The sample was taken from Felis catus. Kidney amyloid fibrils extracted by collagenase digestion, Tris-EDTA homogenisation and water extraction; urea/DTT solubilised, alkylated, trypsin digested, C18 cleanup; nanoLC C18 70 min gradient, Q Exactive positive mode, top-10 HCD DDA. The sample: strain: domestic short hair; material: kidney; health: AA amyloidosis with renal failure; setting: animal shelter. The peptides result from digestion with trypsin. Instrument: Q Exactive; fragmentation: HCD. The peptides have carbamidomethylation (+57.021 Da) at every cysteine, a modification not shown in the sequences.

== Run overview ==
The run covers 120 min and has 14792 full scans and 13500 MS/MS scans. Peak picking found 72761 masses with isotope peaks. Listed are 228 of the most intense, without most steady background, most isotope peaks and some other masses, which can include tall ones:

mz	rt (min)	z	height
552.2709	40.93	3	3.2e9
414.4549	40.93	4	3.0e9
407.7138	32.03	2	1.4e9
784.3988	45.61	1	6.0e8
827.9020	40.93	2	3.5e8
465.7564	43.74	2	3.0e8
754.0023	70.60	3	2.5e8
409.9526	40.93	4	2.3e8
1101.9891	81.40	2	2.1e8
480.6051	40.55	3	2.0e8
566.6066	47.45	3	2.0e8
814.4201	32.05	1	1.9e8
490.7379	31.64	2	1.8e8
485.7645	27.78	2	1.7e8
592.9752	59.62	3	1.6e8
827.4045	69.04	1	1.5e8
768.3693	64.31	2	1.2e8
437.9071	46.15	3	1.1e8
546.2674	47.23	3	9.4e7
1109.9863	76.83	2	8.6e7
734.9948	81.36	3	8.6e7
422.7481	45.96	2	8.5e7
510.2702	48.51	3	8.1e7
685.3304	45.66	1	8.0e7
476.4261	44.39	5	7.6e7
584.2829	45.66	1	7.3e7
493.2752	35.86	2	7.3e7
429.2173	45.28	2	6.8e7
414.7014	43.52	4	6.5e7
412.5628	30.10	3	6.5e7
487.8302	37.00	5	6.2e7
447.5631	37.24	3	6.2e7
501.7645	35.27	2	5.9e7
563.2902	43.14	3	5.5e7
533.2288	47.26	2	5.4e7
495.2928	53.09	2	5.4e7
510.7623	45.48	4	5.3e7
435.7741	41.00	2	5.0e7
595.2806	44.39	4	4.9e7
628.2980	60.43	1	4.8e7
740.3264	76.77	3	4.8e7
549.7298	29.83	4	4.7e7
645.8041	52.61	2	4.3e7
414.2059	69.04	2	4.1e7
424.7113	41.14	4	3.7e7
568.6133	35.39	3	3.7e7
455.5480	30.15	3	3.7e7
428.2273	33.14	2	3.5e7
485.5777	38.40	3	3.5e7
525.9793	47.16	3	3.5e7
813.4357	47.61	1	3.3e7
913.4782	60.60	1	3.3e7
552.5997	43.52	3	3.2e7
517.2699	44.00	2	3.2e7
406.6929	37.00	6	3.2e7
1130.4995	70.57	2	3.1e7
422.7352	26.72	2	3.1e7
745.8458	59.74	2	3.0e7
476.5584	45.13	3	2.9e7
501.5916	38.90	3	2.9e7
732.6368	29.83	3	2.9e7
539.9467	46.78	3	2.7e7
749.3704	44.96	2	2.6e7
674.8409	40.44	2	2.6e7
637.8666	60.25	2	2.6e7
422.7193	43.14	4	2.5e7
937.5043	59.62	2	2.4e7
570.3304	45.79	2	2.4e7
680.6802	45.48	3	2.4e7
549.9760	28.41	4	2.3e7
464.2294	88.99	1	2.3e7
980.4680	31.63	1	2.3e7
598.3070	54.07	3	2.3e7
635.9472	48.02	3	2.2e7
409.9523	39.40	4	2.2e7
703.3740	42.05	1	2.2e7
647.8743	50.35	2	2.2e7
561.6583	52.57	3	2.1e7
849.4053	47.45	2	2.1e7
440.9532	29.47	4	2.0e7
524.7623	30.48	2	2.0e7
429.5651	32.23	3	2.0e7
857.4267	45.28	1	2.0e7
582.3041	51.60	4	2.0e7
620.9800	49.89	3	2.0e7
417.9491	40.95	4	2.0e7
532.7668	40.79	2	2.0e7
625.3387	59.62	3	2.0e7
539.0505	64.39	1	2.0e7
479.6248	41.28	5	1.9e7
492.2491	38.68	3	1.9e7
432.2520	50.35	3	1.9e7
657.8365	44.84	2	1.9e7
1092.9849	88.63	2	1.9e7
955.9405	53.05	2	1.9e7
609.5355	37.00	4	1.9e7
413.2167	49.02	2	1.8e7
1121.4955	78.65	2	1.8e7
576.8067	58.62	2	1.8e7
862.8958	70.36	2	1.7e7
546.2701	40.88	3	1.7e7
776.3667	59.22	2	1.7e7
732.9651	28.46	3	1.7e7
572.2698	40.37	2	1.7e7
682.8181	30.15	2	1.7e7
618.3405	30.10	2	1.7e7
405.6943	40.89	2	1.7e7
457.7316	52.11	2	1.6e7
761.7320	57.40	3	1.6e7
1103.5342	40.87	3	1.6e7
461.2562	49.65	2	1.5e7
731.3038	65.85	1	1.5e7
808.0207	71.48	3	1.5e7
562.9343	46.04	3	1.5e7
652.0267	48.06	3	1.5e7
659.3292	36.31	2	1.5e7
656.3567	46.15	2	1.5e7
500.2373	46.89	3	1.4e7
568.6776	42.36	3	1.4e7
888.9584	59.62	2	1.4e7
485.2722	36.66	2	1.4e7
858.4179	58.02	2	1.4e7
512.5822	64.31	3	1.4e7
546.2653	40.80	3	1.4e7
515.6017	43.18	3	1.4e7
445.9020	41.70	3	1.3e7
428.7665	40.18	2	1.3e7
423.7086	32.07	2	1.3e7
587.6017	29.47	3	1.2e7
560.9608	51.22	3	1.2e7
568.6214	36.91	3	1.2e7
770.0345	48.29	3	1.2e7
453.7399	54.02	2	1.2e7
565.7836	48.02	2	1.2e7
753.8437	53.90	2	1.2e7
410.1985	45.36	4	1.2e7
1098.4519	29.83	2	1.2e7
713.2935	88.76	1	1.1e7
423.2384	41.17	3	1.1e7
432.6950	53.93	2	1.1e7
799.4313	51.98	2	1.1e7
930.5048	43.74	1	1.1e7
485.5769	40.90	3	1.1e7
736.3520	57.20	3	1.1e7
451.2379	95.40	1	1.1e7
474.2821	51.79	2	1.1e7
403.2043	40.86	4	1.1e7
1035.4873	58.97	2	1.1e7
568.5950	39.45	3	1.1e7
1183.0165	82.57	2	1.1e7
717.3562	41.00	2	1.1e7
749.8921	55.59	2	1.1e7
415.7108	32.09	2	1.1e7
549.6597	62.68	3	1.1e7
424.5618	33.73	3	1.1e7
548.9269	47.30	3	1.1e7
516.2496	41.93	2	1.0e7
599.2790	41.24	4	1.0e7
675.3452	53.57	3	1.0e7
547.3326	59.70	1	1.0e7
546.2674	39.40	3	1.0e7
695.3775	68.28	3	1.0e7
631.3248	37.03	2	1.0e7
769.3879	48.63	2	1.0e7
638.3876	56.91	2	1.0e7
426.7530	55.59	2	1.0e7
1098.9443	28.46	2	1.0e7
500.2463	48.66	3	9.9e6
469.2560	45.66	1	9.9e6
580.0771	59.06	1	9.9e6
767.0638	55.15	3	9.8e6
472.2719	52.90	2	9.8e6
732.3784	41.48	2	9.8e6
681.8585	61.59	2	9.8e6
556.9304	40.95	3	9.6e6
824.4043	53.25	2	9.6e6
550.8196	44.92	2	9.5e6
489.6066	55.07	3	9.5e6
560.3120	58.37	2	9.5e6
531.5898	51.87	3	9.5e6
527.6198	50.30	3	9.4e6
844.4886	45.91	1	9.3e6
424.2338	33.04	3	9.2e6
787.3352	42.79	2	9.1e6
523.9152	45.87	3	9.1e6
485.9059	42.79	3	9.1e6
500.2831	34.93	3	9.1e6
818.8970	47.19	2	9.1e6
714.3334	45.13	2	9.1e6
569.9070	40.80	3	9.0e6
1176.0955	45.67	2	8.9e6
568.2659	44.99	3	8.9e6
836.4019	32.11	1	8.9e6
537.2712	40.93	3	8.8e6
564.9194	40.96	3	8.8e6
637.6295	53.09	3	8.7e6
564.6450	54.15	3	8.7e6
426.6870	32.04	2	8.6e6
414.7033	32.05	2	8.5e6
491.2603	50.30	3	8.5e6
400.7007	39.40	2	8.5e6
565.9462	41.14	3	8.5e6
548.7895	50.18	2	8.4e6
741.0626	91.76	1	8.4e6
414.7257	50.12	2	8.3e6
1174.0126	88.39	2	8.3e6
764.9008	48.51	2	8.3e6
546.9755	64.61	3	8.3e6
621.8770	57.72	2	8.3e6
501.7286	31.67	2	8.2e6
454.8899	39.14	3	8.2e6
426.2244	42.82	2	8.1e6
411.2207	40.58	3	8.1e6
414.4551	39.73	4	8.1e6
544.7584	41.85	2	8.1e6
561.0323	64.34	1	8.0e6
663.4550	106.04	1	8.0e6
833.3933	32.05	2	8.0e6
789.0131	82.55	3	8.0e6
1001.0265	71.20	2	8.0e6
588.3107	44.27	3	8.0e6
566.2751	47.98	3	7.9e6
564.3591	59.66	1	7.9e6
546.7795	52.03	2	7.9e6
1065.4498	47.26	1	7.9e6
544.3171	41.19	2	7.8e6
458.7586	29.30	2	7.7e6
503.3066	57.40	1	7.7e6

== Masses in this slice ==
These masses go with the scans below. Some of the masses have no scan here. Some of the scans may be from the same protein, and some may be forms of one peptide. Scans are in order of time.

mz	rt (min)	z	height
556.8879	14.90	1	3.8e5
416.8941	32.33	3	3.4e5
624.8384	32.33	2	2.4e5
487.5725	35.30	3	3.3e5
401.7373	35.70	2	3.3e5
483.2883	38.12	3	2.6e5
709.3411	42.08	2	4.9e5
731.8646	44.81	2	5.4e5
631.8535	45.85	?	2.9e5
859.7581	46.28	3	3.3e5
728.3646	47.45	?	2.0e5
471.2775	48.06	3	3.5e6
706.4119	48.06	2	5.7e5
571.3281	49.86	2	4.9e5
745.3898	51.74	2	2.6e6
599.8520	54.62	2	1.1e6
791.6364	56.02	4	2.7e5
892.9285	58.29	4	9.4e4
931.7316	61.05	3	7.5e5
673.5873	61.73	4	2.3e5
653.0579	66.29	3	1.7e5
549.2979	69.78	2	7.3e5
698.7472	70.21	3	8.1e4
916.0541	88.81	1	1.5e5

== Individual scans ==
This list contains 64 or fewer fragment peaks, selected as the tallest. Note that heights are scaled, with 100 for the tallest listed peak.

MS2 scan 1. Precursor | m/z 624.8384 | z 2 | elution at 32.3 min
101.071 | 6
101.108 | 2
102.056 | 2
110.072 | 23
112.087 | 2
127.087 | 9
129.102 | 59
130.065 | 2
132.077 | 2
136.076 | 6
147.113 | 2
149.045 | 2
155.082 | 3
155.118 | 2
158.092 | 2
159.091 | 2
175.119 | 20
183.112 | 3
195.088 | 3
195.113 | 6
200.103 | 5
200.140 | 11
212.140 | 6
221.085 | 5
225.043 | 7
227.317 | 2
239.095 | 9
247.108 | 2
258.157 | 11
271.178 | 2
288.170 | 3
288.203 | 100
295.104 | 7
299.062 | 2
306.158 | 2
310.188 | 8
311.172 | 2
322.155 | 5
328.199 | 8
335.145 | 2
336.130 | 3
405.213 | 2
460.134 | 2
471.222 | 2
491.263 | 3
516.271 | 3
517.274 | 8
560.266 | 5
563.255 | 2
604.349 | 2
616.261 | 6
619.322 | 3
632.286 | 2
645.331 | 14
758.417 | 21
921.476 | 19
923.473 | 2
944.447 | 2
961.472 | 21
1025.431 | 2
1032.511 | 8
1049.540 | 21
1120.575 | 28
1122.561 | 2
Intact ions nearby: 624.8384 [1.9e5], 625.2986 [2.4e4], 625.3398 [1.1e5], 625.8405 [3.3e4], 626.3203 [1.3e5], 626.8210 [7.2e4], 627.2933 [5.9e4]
Assignments: y1 = 175.119 | y2 = 288.203 | y4 = 517.274 | y5 = 645.331 | y6 = 758.417 | y7 = 921.476 | y8 = 1049.540 | y9 = 1120.575 | b2 = 200.140 | b3 = 328.199 | b4 = 491.263 | b5 = 604.349 | b8 = 961.472 | y1-NH3 = 158.092 | y2-NH3 = 271.178 | y8-NH3 = 1032.511 | y8-H2O++ = 516.271 | b2-NH3 = 183.112 | b3-H2O = 310.188 | b3-NH3 = 311.172 | b8-NH3 = 944.447 | a1 = 101.108 | internal-AQ = 200.103 | internal-QYL = 405.213 | internal-LQND = 471.222 | Q immonium = 101.071 | R-NH3 immonium = 112.087 | Y immonium = 136.076
Match: KAQYLQNDIR (0.99)

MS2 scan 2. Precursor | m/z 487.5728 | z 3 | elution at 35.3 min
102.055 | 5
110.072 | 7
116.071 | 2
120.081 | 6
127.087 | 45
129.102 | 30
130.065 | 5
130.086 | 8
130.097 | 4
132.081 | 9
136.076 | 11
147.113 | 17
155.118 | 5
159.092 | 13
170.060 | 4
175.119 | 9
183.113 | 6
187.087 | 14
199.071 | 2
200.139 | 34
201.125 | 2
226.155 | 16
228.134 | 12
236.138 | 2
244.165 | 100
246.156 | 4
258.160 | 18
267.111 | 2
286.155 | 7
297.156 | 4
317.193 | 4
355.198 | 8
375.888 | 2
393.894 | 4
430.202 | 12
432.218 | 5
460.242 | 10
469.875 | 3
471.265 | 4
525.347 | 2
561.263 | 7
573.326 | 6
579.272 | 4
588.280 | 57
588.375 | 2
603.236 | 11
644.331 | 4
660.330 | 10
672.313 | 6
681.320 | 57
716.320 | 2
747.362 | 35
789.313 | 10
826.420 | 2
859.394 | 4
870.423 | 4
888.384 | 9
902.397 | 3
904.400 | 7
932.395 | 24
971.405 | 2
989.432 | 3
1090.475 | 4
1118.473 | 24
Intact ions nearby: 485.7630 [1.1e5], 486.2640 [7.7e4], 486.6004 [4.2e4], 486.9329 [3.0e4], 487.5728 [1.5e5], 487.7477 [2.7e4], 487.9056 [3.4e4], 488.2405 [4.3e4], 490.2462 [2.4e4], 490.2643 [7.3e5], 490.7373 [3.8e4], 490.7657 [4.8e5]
Assignments: y1 = 147.113 | y2 = 244.165 | y4 = 460.242 | y5 = 573.326 | y10++ = 588.280 | y11++ = 681.320 | b2 = 286.155 | b7 = 888.384 | y1-H2O = 129.102 | y1-NH3 = 130.086 | y2-H2O = 226.155 | y3-H2O = 355.198 | y10-H2O++ = 579.272 | y11-H2O++ = 672.313 | a2 = 258.160 | internal-IS-H2O = 183.113 | internal-IS = 201.125 | E immonium = 102.055 | W immonium = 159.092
Match: VWSRDEDISEPK (0.99)

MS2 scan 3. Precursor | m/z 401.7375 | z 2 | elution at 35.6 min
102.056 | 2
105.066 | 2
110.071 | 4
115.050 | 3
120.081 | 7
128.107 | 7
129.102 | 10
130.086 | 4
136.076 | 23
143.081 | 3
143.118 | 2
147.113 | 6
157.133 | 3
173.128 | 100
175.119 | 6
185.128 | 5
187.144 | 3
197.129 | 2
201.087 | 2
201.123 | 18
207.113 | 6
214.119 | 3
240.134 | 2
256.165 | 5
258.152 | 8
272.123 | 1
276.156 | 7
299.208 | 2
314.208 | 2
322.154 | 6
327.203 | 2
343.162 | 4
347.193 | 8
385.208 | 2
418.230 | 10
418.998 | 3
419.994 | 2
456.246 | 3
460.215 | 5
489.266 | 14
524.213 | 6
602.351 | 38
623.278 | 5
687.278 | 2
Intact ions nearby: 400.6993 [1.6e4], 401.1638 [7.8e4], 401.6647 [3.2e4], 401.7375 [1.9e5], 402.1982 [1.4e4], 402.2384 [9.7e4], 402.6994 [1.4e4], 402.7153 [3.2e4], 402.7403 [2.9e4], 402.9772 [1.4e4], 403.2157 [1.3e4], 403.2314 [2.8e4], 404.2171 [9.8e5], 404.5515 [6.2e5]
Assignments: y1 = 147.113 | y2 = 276.156 | y3 = 347.193 | y4 = 418.230 | y5 = 489.266 | y6 = 602.351 | b2 = 201.123 | b3 = 314.208 | y1-H2O = 129.102 | y1-NH3 = 130.086 | a2 = 173.128 | internal-AA = 143.081 | internal-LA-CO = 157.133 | internal-LA = 185.128 | internal-AE = 201.087 | internal-AAA = 214.119 | internal-LAA = 256.165 | internal-AAE = 272.123 | internal-LAAA = 327.203 | internal-AAAE = 343.162 | E immonium = 102.056
Match: SILAAAEK (0.99)

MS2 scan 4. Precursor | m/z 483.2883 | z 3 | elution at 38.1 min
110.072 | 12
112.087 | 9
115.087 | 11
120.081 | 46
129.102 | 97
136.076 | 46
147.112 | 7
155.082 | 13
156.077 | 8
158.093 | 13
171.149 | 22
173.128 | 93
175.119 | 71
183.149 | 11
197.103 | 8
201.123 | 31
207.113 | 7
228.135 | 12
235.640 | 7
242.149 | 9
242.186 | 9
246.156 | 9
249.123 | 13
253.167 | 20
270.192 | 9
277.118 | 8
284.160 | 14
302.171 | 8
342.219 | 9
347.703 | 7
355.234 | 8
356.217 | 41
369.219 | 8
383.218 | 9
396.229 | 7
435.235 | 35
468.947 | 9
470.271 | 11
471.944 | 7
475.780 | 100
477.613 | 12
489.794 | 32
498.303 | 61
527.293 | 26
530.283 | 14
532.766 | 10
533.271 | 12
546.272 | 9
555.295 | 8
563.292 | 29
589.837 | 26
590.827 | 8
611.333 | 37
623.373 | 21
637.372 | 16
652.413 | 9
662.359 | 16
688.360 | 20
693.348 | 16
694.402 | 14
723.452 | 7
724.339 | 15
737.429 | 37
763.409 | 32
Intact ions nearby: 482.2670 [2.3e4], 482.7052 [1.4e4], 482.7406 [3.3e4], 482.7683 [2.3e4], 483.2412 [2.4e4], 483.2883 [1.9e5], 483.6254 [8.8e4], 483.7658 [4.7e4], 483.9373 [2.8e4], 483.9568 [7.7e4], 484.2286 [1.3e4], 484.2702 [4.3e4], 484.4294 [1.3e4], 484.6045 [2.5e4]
Assignments: y1 = 175.119 | y4 = 470.271 | y4++ = 235.640 | y5 = 527.293 | y7 = 737.429 | y7++ = 369.219 | y9++ = 475.780 | y11++ = 589.837 | b2 = 270.192 | b4 = 498.303 | b6++ = 356.217 | b9++ = 489.794 | b12++ = 637.372 | y1-NH3 = 158.093 | b2-NH3 = 253.167 | b6-NH3 = 694.402 | b6-NH3++ = 347.703 | b7-NH3++ = 396.229 | precursor-NH3+++ = 477.613 | R-NH3 immonium = 112.087
Match: LRLDGRPLGPPTR (0.99)

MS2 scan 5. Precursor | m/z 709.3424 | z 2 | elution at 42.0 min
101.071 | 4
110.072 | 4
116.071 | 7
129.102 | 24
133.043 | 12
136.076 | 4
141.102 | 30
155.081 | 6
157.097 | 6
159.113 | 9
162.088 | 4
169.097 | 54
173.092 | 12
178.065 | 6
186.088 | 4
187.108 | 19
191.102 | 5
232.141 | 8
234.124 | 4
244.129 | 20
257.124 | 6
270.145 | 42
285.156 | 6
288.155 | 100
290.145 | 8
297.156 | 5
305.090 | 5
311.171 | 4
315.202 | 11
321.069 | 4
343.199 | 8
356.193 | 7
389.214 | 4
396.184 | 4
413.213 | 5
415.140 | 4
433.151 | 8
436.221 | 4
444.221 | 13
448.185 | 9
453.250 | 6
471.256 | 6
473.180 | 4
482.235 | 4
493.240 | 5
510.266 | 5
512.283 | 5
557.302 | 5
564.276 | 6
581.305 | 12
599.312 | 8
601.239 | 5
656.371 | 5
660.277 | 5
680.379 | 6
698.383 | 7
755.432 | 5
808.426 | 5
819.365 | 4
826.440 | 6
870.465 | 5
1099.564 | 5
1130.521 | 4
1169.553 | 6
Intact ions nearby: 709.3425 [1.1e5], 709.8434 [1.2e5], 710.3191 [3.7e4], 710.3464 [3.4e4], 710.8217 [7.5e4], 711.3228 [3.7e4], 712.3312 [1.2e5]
Assignments: y2 = 191.102 | y3 = 288.155 | y4 = 448.185 | y9 = 819.365 | b2 = 187.108 | b3 = 244.129 | b4 = 343.199 | b5 = 471.256 | b7 = 599.312 | b8 = 698.383 | b10 = 826.440 | b13 = 1130.521 | y2-H2O = 173.092 | y3-H2O = 270.145 | b2-H2O = 169.097 | b5-H2O = 453.250 | b6-H2O = 510.266 | b7-H2O = 581.305 | b8-H2O = 680.379 | b10-H2O = 808.426 | a2 = 159.113 | a4 = 315.202 | internal-VG-CO = 129.102 | internal-VG = 157.097 | internal-QG = 186.088 | internal-QGA = 257.124 | internal-GVQ = 285.156 | internal-SGC = 305.090 | internal-VQGA = 356.193 | Q immonium = 101.071 | C(cam) immonium = 133.043
Match: SVGVQGAVGASGCPAT (0.99)
Likely interfering peptide: CCTQDVVLPDGR (2+), giving y2 = 232.141 | b2 = 321.069 | y4 = 444.221 | y5 = 557.302 | y6 = 656.371 | y8 = 870.465

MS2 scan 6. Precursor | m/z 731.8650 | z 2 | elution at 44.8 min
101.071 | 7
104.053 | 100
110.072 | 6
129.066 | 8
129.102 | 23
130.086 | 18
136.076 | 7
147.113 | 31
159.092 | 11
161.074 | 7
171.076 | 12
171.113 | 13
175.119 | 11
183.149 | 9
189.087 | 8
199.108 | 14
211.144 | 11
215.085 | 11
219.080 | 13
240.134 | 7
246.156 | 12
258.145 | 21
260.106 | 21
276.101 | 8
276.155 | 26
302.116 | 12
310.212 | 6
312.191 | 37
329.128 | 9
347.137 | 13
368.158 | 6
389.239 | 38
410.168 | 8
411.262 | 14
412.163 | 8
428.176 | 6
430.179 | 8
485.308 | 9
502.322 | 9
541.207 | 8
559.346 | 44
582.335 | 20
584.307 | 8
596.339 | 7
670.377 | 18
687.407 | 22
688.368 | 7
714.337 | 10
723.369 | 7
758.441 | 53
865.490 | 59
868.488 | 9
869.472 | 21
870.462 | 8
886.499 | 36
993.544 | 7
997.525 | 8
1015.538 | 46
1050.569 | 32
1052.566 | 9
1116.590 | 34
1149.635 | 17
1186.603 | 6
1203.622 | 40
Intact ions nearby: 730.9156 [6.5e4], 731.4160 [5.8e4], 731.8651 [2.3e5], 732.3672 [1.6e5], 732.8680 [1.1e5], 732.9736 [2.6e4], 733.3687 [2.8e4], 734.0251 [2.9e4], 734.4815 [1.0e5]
Assignments: y1 = 147.113 | y2 = 276.155 | y3 = 389.239 | y4 = 502.322 | y5 = 559.346 | y6 = 687.407 | y7 = 758.441 | y8 = 886.499 | y9 = 1015.538 | y10 = 1116.590 | y11 = 1203.622 | b2 = 129.066 | b3 = 260.106 | b4 = 347.137 | y1-H2O = 129.102 | y1-NH3 = 130.086 | y2-H2O = 258.145 | y6-NH3 = 670.377 | y8-H2O = 868.488 | y8-NH3 = 869.472 | y9-H2O = 997.525 | y11-NH3 = 1186.603 | b4-H2O = 329.128 | b5-H2O = 430.179 | a2 = 101.071 | internal-ST-H2O = 171.076 | internal-GL = 171.113 | internal-ST = 189.087 | internal-MS = 219.080 | internal-GMS = 276.101 | M immonium = 104.053
Match: AGMSTEQAQGLLEK (0.99)

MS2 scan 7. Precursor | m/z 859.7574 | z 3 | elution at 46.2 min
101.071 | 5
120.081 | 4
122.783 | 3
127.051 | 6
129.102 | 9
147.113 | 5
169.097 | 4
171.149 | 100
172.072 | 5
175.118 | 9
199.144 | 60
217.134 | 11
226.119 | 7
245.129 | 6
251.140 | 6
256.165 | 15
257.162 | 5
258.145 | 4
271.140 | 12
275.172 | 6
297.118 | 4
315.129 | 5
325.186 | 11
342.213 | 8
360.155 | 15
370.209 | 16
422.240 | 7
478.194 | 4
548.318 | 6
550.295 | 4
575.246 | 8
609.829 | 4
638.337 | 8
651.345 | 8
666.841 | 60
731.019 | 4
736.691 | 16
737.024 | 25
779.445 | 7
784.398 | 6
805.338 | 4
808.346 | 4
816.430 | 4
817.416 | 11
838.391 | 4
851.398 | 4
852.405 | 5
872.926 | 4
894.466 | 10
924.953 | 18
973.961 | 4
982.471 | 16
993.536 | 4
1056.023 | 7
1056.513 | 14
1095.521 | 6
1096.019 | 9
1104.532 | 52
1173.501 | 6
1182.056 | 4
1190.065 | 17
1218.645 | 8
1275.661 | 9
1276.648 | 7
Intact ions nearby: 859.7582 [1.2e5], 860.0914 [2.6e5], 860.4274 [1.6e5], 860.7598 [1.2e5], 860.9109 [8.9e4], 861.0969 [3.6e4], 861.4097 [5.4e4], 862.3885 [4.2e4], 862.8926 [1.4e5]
Assignments: y1 = 147.113 | y2 = 275.172 | y3 = 422.240 | y4 = 550.295 | y5 = 651.345 | y6 = 779.445 | y7 = 894.466 | y8 = 993.536 | y10 = 1218.645 | y10++ = 609.829 | y11 = 1275.661 | y11++ = 638.337 | y14++ = 817.416 | y16++ = 924.953 | y17++ = 982.471 | y19++ = 1104.532 | y21++ = 1190.065 | b2 = 199.144 | b3 = 256.165 | b4 = 370.209 | y1-H2O = 129.102 | y2-H2O = 257.162 | y2-NH3 = 258.145 | y15-NH3++ = 872.926 | y17-NH3++ = 973.961 | y19-H2O++ = 1095.521 | y19-NH3++ = 1096.019 | a2 = 171.149 | a4 = 342.213 | internal-GN = 172.072 | internal-PF-CO = 217.134 | internal-PQ = 226.119 | internal-PF = 245.129 | internal-VGN = 271.140 | internal-EQG-H2O = 297.118 | internal-EQG = 315.129 | internal-PQV = 325.186 | internal-PFD = 360.155 | internal-FDSQ = 478.194 | internal-PFDSQ = 575.246 | Q immonium = 101.071 | F immonium = 120.081
Match: VVGNPFDSQTEQGPQVDKTQFQK (0.99)

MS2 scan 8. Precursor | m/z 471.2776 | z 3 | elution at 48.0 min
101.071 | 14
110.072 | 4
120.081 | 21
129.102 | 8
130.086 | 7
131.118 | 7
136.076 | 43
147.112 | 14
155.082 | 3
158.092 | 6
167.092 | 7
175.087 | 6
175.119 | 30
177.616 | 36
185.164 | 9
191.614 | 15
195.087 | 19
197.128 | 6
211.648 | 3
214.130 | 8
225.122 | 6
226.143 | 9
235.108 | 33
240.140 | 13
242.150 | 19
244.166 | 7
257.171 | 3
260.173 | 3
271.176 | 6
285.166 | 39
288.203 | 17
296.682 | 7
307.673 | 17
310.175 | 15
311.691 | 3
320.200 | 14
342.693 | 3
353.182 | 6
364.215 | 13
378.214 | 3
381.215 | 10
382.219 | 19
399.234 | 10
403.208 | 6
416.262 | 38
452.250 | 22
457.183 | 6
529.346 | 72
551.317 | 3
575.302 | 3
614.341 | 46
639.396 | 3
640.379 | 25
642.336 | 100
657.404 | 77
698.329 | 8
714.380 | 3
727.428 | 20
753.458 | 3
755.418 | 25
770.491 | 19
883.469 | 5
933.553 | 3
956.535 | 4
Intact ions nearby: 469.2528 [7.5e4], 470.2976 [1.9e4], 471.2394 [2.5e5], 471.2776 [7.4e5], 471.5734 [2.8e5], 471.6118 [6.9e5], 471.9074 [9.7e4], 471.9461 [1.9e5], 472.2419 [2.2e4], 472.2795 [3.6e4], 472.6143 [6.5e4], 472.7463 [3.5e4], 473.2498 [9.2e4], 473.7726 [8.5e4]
Assignments: y1 = 175.119 | y2 = 288.203 | y3 = 416.262 | y4 = 529.346 | y5 = 657.404 | y6 = 770.491 | y7 = 933.553 | b2 = 214.130 | b3 = 285.166 | b4 = 382.219 | b4++ = 191.614 | b5++ = 240.140 | b6 = 642.336 | b7 = 755.418 | b7++ = 378.214 | y1-NH3 = 158.092 | y2-NH3 = 271.176 | y3-NH3 = 399.234 | y5-NH3 = 640.379 | y6-NH3 = 753.458 | a3 = 257.171 | a6 = 614.341 | a7 = 727.428 | internal-LQ = 242.150 | Q immonium = 101.071 | Y immonium = 136.076
Match: GRAPPYLQLQLR (0.99)
Likely interfering peptide: DFGHIQYVAAYK (3+), giving y1 = 147.112 | y2 = 310.175 | y3 = 381.215 | y4 = 452.250 | b4 = 457.183 | y5 = 551.317 | b6 = 698.329 | y6 = 714.380

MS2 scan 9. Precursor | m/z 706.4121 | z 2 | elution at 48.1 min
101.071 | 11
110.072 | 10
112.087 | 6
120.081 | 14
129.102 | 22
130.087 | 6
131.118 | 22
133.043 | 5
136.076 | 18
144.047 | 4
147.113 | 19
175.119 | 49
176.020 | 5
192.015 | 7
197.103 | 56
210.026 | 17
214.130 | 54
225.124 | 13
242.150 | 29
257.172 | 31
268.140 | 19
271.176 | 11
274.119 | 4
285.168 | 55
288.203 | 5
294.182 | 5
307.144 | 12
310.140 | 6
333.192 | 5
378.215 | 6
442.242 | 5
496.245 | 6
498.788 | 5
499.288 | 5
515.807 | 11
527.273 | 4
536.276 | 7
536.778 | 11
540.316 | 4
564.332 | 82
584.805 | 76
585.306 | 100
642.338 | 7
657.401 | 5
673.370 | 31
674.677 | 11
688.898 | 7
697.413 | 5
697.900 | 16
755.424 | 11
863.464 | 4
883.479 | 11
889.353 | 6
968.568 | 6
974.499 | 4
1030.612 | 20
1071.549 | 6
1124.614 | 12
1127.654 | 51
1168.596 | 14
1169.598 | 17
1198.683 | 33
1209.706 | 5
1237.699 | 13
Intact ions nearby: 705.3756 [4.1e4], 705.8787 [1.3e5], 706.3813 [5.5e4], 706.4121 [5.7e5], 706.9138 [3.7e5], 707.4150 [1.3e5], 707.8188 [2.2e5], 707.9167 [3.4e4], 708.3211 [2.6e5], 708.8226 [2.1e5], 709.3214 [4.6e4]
The same neutral mass as scan 8, in a different charge state and at about the same time. Shared peaks include that scan's b2, b3, b6, b7, b7++, y1, y2 and y5.
Assignments: y1 = 175.119 | y2 = 288.203 | y5 = 657.401 | y8 = 1030.612 | y8++ = 515.807 | y9 = 1127.654 | y9++ = 564.332 | y10 = 1198.683 | b2 = 214.130 | b3 = 285.168 | b6 = 642.338 | b7 = 755.424 | b7++ = 378.215 | b8 = 883.479 | b8++ = 442.242 | b9++ = 498.788 | b10 = 1124.614 | b11 = 1237.699 | y2-NH3 = 271.176 | b2-NH3 = 197.103 | b3-NH3 = 268.140 | a3 = 257.172 | a11 = 1209.706 | precursor-H2O++ = 697.413 | precursor-NH3++ = 697.900 | internal-LQ = 242.150 | Q immonium = 101.071 | R-NH3 immonium = 112.087 | Y immonium = 136.076 | b9++ M+1 = 499.288
Match: GRAPPYLQLQLR (0.99)

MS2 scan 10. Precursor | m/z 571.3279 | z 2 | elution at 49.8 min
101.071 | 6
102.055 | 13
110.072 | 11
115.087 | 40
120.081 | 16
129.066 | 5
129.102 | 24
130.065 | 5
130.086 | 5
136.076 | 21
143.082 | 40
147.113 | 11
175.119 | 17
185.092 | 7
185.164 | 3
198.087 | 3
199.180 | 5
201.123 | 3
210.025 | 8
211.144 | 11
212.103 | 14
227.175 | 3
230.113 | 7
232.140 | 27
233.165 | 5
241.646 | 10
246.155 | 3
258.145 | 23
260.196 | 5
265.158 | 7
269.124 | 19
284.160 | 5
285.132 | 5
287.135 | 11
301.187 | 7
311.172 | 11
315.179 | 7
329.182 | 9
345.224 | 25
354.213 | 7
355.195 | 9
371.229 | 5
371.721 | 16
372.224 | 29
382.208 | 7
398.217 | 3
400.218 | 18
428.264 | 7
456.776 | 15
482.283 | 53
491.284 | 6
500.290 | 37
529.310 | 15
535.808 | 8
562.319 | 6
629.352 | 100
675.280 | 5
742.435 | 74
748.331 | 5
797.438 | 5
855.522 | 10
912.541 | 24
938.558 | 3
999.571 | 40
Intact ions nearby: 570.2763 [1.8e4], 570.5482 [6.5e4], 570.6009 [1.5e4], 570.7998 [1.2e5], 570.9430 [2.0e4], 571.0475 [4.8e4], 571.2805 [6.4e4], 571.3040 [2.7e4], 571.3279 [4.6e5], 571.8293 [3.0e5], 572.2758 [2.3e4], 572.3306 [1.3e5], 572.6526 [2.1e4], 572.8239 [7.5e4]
Assignments: y1 = 175.119 | y2 = 232.140 | y3 = 345.224 | y4 = 482.283 | y5 = 629.352 | y5++ = 315.179 | y6 = 742.435 | y6++ = 371.721 | y7 = 855.522 | y7++ = 428.264 | y8 = 912.541 | y8++ = 456.776 | y9 = 999.571 | y9++ = 500.290 | y10++ = 535.808 | b2 = 143.082 | b3 = 230.113 | b4 = 287.135 | b5 = 400.218 | y9-H2O++ = 491.284 | b3-H2O = 212.103 | b4-H2O = 269.124 | b5-H2O = 382.208 | a2 = 115.087 | a5 = 372.224 | precursor-H2O++ = 562.319 | internal-LL-CO = 199.180 | internal-LL = 227.175 | internal-SGL = 258.145 | internal-FH = 285.132 | internal-ASGL = 329.182 | internal-SGLL = 371.229 | internal-LFH = 398.217 | H immonium = 110.072 | F immonium = 120.081
Match: AASGLLFHLGR (0.99)

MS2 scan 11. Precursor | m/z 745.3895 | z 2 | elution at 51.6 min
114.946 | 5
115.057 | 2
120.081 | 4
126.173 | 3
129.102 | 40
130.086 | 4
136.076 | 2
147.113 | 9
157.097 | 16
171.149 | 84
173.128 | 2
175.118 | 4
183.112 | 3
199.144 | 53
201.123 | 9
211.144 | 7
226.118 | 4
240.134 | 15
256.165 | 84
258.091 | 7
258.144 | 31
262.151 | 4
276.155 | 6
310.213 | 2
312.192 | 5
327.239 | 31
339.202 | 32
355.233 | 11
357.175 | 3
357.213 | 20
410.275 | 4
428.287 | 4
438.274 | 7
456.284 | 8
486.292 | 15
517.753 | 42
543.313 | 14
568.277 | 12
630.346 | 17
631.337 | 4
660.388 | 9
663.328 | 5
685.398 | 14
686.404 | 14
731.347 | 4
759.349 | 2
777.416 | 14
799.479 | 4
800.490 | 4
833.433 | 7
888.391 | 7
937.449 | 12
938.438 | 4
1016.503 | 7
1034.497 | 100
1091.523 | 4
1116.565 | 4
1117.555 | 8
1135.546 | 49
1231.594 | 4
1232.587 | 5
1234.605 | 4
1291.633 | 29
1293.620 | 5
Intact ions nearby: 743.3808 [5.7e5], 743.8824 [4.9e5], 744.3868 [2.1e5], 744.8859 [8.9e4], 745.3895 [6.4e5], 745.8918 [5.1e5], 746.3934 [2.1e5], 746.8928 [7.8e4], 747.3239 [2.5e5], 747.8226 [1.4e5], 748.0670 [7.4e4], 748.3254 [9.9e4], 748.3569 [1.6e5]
Assignments: y1 = 147.113 | y2 = 276.155 | y4 = 486.292 | y5 = 543.313 | y6 = 630.346 | y7 = 777.416 | y8 = 937.449 | y9 = 1034.497 | y9++ = 517.753 | y10 = 1135.546 | y10++ = 568.277 | y11 = 1234.605 | y12 = 1291.633 | b2 = 199.144 | b3 = 256.165 | b4 = 355.233 | b5 = 456.284 | y1-H2O = 129.102 | y1-NH3 = 130.086 | y2-H2O = 258.144 | b5-H2O = 438.274 | a2 = 171.149 | a4 = 327.239 | a5 = 428.287 | internal-VG = 157.097 | internal-VT-CO = 173.128 | internal-VT-H2O = 183.112 | internal-VT = 201.123 | internal-PL = 211.144 | internal-PC = 258.091 | internal-VGVT = 357.213 | F immonium = 120.081
Match: VVGVTPCFSGPLEK (0.99)

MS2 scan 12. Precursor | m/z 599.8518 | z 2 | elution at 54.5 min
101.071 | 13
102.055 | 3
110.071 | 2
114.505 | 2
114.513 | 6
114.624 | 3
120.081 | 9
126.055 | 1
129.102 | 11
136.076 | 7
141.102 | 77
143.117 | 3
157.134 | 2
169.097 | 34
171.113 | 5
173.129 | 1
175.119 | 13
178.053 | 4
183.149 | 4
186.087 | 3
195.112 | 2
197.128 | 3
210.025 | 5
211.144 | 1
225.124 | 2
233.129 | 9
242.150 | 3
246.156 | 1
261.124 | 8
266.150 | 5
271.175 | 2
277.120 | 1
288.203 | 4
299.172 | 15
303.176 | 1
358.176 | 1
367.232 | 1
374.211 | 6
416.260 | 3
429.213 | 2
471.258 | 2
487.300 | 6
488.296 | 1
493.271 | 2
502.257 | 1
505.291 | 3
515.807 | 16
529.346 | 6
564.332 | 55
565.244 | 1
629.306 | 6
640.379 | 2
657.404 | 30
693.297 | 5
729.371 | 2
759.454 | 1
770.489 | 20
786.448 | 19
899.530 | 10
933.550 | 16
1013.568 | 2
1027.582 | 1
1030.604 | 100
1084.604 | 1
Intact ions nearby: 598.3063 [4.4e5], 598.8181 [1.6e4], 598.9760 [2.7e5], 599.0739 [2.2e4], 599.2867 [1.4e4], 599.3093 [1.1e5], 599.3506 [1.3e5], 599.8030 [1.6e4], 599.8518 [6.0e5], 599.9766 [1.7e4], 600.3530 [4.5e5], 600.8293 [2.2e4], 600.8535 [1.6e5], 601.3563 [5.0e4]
Compared with scan 9, this peptide measures about 213.12 Da lighter. Recurring here: scan 9's y1, y2, y5, y8, y8++ and y9++. Shifted by that mass: that scan's b6 to 429.213 (b4 here).
Assignments: y1 = 175.119 | y2 = 288.203 | y3 = 416.260 | y4 = 529.346 | y5 = 657.404 | y6 = 770.489 | y7 = 933.550 | y8 = 1030.604 | y8++ = 515.807 | y9++ = 564.332 | b2 = 169.097 | b3 = 266.150 | b4 = 429.213 | y2-NH3 = 271.175 | y5-NH3 = 640.379 | a2 = 141.102 | internal-PP = 195.112 | internal-PY-CO = 233.129 | internal-LQ = 242.150 | internal-PY = 261.124 | internal-PPY = 358.176 | internal-PPYL = 471.258 | Q immonium = 101.071 | Y immonium = 136.076
Match: APPYLQLQLR (0.99)

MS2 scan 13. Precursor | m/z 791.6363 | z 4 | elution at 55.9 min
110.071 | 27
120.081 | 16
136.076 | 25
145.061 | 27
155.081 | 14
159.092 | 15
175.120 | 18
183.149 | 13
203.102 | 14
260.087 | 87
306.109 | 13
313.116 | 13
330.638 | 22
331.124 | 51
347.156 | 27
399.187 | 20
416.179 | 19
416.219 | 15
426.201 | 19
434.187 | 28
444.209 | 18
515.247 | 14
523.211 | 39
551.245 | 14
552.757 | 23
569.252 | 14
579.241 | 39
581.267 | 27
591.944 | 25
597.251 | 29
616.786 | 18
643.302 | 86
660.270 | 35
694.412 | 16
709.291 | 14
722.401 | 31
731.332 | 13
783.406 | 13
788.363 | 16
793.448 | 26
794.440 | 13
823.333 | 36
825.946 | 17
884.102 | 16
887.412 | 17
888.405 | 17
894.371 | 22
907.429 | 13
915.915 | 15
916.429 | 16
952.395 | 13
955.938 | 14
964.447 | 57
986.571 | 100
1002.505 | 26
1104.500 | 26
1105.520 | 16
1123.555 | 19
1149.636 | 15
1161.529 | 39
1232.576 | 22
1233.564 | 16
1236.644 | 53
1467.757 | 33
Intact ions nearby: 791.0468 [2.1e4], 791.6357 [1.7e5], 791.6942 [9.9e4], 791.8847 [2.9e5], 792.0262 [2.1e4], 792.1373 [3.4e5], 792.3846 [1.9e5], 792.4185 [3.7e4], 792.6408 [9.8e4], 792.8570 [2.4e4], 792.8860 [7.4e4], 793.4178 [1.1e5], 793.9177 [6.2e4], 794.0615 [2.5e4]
Assignments: y1 = 175.120 | y4 = 523.211 | y5 = 660.270 | y5++ = 330.638 | y6 = 823.333 | y7 = 894.371 | y9 = 1104.500 | y9++ = 552.757 | y10 = 1161.529 | y10++ = 581.267 | y11 = 1232.576 | y11++ = 616.786 | y13++ = 731.332 | y14++ = 788.363 | y16++ = 887.412 | y16+++ = 591.944 | y17++ = 915.915 | y18++ = 964.447 | y18+++ = 643.302 | b2 = 145.061 | b3 = 260.087 | b4 = 331.124 | b5 = 444.209 | b6 = 515.247 | b12 = 1123.555 | b13 = 1236.644 | y18-NH3++ = 955.938 | b4-H2O = 313.116 | b5-H2O = 426.201 | internal-PG = 155.081 | H immonium = 110.071 | F immonium = 120.081 | Y immonium = 136.076
Match: SGDALAPLHFGGLPGPTNTQAGPLAYHGCMR (0.99)

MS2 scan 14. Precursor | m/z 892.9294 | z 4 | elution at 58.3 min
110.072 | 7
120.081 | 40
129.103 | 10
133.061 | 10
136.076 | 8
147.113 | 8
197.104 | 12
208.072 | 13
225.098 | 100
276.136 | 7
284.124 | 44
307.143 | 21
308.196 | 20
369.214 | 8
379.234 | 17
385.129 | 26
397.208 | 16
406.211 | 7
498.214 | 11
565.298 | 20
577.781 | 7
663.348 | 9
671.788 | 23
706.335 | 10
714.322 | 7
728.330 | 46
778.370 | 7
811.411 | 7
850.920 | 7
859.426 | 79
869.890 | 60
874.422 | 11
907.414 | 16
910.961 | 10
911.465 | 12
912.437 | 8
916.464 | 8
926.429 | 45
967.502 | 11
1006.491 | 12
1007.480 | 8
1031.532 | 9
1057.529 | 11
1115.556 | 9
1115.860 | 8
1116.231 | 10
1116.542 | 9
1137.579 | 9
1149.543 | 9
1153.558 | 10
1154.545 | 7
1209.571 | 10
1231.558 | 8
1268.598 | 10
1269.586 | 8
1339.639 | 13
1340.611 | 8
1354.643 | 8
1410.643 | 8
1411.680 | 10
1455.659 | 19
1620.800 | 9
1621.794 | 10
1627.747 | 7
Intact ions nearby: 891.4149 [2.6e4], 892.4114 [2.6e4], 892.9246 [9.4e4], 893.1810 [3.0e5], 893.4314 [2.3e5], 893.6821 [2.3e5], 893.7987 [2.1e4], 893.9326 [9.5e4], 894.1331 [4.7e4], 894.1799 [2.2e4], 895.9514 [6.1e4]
Assignments: y1 = 147.113 | y2 = 307.143 | y3 = 406.211 | y5 = 663.348 | y6 = 778.370 | y7 = 907.414 | y8 = 1006.491 | y9 = 1153.558 | y10 = 1268.598 | y12 = 1410.643 | y14 = 1620.800 | y15++ = 859.426 | y19++ = 1057.529 | b2 = 225.098 | b3 = 385.129 | b4 = 498.214 | b11++ = 671.788 | b12 = 1455.659 | b12++ = 728.330 | b15++ = 869.890 | b16++ = 926.429 | b20++ = 1115.556 | y1-H2O = 129.103 | y15-NH3++ = 850.920 | b5-H2O++ = 284.124 | a2 = 197.104 | internal-LPP = 308.196 | internal-PPLA = 379.234 | internal-LPAD = 397.208 | internal-PPLAAD = 565.298 | H immonium = 110.072 | F immonium = 120.081 | y14 M+1 = 1621.794
Match: SHCISEVERDELPADLPPLAADFVEDKEVCK (0.75)

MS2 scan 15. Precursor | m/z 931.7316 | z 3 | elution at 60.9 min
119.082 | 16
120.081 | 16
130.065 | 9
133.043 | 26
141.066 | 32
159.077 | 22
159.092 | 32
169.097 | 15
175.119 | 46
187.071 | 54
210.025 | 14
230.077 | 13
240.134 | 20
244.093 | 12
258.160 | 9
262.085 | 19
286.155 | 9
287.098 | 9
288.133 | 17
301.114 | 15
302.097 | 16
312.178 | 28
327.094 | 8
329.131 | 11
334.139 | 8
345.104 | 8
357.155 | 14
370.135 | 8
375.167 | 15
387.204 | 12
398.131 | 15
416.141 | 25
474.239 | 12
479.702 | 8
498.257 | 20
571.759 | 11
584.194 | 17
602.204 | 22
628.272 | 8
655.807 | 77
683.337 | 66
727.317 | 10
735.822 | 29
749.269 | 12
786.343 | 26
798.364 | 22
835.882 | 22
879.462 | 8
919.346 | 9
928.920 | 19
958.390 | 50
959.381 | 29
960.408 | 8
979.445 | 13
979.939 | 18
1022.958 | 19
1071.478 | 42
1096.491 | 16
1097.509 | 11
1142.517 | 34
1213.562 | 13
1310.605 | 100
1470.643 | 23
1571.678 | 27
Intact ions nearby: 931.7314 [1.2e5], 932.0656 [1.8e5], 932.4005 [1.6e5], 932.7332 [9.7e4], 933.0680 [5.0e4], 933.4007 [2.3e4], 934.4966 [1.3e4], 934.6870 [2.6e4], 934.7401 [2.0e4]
Assignments: y1 = 175.119 | y2 = 312.178 | y3 = 498.257 | y5 = 683.337 | y6 = 798.364 | y7 = 958.390 | y7++ = 479.702 | y8 = 1071.478 | y9 = 1142.517 | y9++ = 571.759 | y10 = 1213.562 | y11 = 1310.605 | y11++ = 655.807 | y12 = 1470.643 | y12++ = 735.822 | y13 = 1571.678 | y13++ = 786.343 | y14++ = 835.882 | y15++ = 928.920 | y16++ = 979.445 | y17++ = 1022.958 | y18++ = 1096.491 | b2 = 187.071 | b3 = 302.097 | b5 = 416.141 | b7 = 602.204 | b8 = 749.269 | b5-H2O = 398.131 | b7-H2O = 584.194 | b10-H2O = 919.346 | a2 = 159.077 | internal-PA = 169.097 | internal-DGG = 230.077 | internal-PAA = 240.134 | internal-GGE = 244.093 | internal-WV-CO = 258.160 | internal-TC = 262.085 | internal-WV = 286.155 | internal-DGGG = 287.098 | internal-TW = 288.133 | internal-DGQ = 301.114 | internal-CPA = 329.131 | internal-GEF = 334.139 | internal-DDGG = 345.104 | internal-STW-H2O = 357.155 | internal-STW = 375.167 | internal-TWV = 387.204 | internal-PAALCD = 628.272 | F immonium = 120.081 | C(cam) immonium = 133.043 | W immonium = 159.092 | y16++ M+1 = 979.939
Match: ADDGGGEFSTWVTCPAALCDGQWHR (0.99)

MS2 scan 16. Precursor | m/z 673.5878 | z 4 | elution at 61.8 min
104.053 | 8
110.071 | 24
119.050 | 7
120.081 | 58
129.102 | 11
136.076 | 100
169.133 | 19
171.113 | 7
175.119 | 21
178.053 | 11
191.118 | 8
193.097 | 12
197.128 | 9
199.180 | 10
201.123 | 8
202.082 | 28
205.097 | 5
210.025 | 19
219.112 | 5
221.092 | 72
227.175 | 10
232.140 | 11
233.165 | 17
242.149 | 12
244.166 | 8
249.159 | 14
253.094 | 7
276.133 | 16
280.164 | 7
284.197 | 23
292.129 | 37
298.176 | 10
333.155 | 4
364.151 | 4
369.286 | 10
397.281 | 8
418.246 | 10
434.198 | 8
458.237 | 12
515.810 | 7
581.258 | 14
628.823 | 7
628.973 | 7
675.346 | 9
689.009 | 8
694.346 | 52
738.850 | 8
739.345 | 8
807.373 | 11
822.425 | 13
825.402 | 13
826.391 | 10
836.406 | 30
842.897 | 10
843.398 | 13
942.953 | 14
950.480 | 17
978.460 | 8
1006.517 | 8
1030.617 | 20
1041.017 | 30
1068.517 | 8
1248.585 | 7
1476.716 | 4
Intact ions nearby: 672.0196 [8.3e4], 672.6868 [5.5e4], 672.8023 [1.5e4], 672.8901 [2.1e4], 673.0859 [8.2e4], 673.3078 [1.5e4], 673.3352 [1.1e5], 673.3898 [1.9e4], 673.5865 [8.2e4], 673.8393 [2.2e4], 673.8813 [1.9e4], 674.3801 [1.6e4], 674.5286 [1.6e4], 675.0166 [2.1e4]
Assignments: y1 = 175.119 | y4 = 434.198 | y6 = 694.346 | y7 = 825.402 | y11 = 1248.585 | y13++ = 738.850 | y14++ = 807.373 | y15++ = 842.897 | y17++ = 942.953 | y17+++ = 628.973 | y19++ = 1041.017 | b2 = 221.092 | b3 = 292.129 | a2 = 193.097 | internal-PV-CO = 169.133 | internal-GL = 171.113 | internal-AF-CO = 191.118 | internal-PV = 197.128 | internal-VT = 201.123 | internal-FG = 205.097 | internal-AF = 219.112 | internal-GAF = 276.133 | internal-PVT-H2O = 280.164 | internal-PVT = 298.176 | internal-GAFG = 333.155 | M immonium = 104.053 | H immonium = 110.071 | F immonium = 120.081 | Y immonium = 136.076 | y13++ M+1 = 739.345 | y15++ M+1 = 843.398
Match: YGAFGLPVTVAHLDGQTHMLFGSDR via the M+2 peak (0.99)

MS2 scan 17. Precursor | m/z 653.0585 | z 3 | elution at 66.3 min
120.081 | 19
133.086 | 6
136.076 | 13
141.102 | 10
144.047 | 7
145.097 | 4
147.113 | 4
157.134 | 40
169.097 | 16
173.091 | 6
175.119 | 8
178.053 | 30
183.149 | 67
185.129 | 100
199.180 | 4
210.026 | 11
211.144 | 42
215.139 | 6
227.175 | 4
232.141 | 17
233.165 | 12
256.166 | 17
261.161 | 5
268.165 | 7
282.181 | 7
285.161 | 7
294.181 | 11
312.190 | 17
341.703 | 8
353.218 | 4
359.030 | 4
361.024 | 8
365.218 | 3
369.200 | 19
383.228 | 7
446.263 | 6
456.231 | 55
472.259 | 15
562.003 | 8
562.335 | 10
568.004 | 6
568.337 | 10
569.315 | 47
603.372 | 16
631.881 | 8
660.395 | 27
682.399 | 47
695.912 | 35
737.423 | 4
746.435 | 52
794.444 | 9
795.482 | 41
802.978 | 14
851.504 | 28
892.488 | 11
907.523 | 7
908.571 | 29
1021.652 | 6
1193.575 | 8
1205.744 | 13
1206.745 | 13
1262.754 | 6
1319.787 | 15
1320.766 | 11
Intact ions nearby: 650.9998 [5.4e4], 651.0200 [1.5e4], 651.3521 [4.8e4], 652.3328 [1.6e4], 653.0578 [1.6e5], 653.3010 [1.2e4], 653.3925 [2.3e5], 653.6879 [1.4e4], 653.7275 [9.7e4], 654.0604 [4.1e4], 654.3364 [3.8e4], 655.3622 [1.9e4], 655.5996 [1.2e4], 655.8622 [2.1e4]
Assignments: no assignments
Match: unidentified

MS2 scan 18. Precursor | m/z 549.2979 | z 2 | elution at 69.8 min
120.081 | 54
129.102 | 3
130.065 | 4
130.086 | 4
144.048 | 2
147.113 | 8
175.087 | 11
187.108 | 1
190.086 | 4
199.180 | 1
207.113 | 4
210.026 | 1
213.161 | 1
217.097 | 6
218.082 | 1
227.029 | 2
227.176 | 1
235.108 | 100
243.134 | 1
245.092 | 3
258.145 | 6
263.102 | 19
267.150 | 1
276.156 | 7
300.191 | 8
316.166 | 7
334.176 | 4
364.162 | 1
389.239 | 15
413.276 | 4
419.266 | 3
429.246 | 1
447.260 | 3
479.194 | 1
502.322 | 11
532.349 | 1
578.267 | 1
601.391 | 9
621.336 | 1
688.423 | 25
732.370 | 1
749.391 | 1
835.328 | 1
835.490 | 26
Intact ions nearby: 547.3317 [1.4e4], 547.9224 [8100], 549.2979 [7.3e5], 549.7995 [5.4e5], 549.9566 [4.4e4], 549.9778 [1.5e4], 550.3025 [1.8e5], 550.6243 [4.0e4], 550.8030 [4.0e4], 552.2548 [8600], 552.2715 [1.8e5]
Assignments: y1 = 147.113 | y2 = 276.156 | y3 = 389.239 | y4 = 502.322 | y5 = 601.391 | y6 = 688.423 | y7 = 835.490 | b2 = 263.102 | y1-H2O = 129.102 | y1-NH3 = 130.086 | y2-H2O = 258.145 | b2-H2O = 245.092 | b4-H2O = 479.194 | a2 = 235.108 | internal-SV = 187.108 | internal-IL-CO = 199.180 | internal-VI = 213.161 | internal-IL = 227.176 | internal-LE = 243.134 | internal-SVI = 300.191 | internal-FSV-H2O = 316.166 | internal-FSV = 334.176 | internal-SVIL = 413.276 | internal-FSVI = 447.260 | F immonium = 120.081
Match: DFFSVILEK (0.99)

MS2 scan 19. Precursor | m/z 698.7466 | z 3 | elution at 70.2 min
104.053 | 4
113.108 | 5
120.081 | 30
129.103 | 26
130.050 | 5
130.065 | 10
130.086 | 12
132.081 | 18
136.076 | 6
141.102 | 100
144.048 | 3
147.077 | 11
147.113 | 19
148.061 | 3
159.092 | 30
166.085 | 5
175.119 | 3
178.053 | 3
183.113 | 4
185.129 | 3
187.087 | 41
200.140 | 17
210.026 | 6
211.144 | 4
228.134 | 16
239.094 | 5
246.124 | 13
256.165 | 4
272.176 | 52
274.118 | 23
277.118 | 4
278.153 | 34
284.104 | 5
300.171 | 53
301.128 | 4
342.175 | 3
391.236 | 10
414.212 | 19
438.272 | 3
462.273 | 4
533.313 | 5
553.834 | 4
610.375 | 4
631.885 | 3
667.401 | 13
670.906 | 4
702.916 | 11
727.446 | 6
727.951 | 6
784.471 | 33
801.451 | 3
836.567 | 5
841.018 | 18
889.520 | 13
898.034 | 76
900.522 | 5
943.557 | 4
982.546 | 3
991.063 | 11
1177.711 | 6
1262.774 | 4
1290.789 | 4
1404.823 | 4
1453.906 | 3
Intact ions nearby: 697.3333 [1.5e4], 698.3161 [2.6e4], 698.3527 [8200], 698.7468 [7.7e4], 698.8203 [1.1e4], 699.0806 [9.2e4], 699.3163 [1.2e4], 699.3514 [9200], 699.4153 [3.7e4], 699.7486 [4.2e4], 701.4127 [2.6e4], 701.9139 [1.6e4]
Assignments: y1 = 147.113 | y2 = 278.153 | y3 = 391.236 | y4 = 462.273 | y5 = 533.313 | y9 = 943.557 | y12++ = 670.906 | y13 = 1453.906 | y13++ = 727.446 | y14++ = 784.471 | y15++ = 841.018 | y16++ = 898.034 | y17++ = 991.063 | b2 = 300.171 | b3 = 414.212 | y1-H2O = 129.103 | y1-NH3 = 130.086 | y16-NH3++ = 889.520 | y17-NH3++ = 982.546 | b16-NH3++ = 900.522 | a2 = 272.176 | internal-IA = 185.129 | internal-NI-CO = 200.140 | internal-NI = 228.134 | internal-IAA = 256.165 | internal-WN = 301.128 | internal-NIN = 342.175 | M immonium = 104.053 | W immonium = 159.092 | y13++ M+1 = 727.951
Match: LWNINLQLRPSLIAAIMK (0.99)

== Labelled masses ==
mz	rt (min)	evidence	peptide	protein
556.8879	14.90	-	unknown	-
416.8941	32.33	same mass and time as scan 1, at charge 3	KAQYLQNDIR	GSTK1
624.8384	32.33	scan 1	KAQYLQNDIR	GSTK1
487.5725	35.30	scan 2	VWSRDEDISEPK	GSTK1
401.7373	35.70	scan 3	SILAAAEK	GSTK1
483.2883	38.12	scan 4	LRLDGRPLGPPTR	LAMA5
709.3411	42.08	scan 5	SVGVQGAVGASGCPAT	LAMA5
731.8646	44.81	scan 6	AGMSTEQAQGLLEK	GSTK1
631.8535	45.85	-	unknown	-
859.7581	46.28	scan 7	VVGNPFDSQTEQGPQVDKTQFQK	ALDH2
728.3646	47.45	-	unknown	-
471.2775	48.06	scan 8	GRAPPYLQLQLR	LAMA5
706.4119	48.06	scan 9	GRAPPYLQLQLR	LAMA5
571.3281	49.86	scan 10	AASGLLFHLGR	LAMA5
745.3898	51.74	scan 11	VVGVTPCFSGPLEK	LAMA5
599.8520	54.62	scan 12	APPYLQLQLR	LAMA5
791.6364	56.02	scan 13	SGDALAPLHFGGLPGPTNTQAGPLAYHGCMR	LAMA5
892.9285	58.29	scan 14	SHCISEVERDELPADLPPLAADFVEDKEVCK (uncertain)	-
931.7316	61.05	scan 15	ADDGGGEFSTWVTCPAALCDGQWHR	LAMA5
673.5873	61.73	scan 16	YGAFGLPVTVAHLDGQTHMLFGSDR via the M+2 peak	GSTK1
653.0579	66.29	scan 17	unknown	-
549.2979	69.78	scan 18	DFFSVILEK	GSTK1
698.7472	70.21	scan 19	LWNINLQLRPSLIAAIMK	GSTK1
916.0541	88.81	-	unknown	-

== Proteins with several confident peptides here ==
- Scans 1, 2, 3, 6, 16, 18 and 19: 7 peptides of DSBA-like thioredoxin domain-containing protein (GSTK1, A0ABI7Y9V5). These scans cover residues 32-49, 62-71, 86-94, 125-158 and 178-202 of its 437 residues.
- Scans 4, 5, 8, 9, 10, 11, 12, 13 and 15: 8 peptides of Laminin subunit alpha 5 (LAMA5, A0ABI7WFL7). These scans cover residues 3496-3522, 3555-3577, 3585-3609, 3639-3669 and 3683-3698 of its 3698 residues.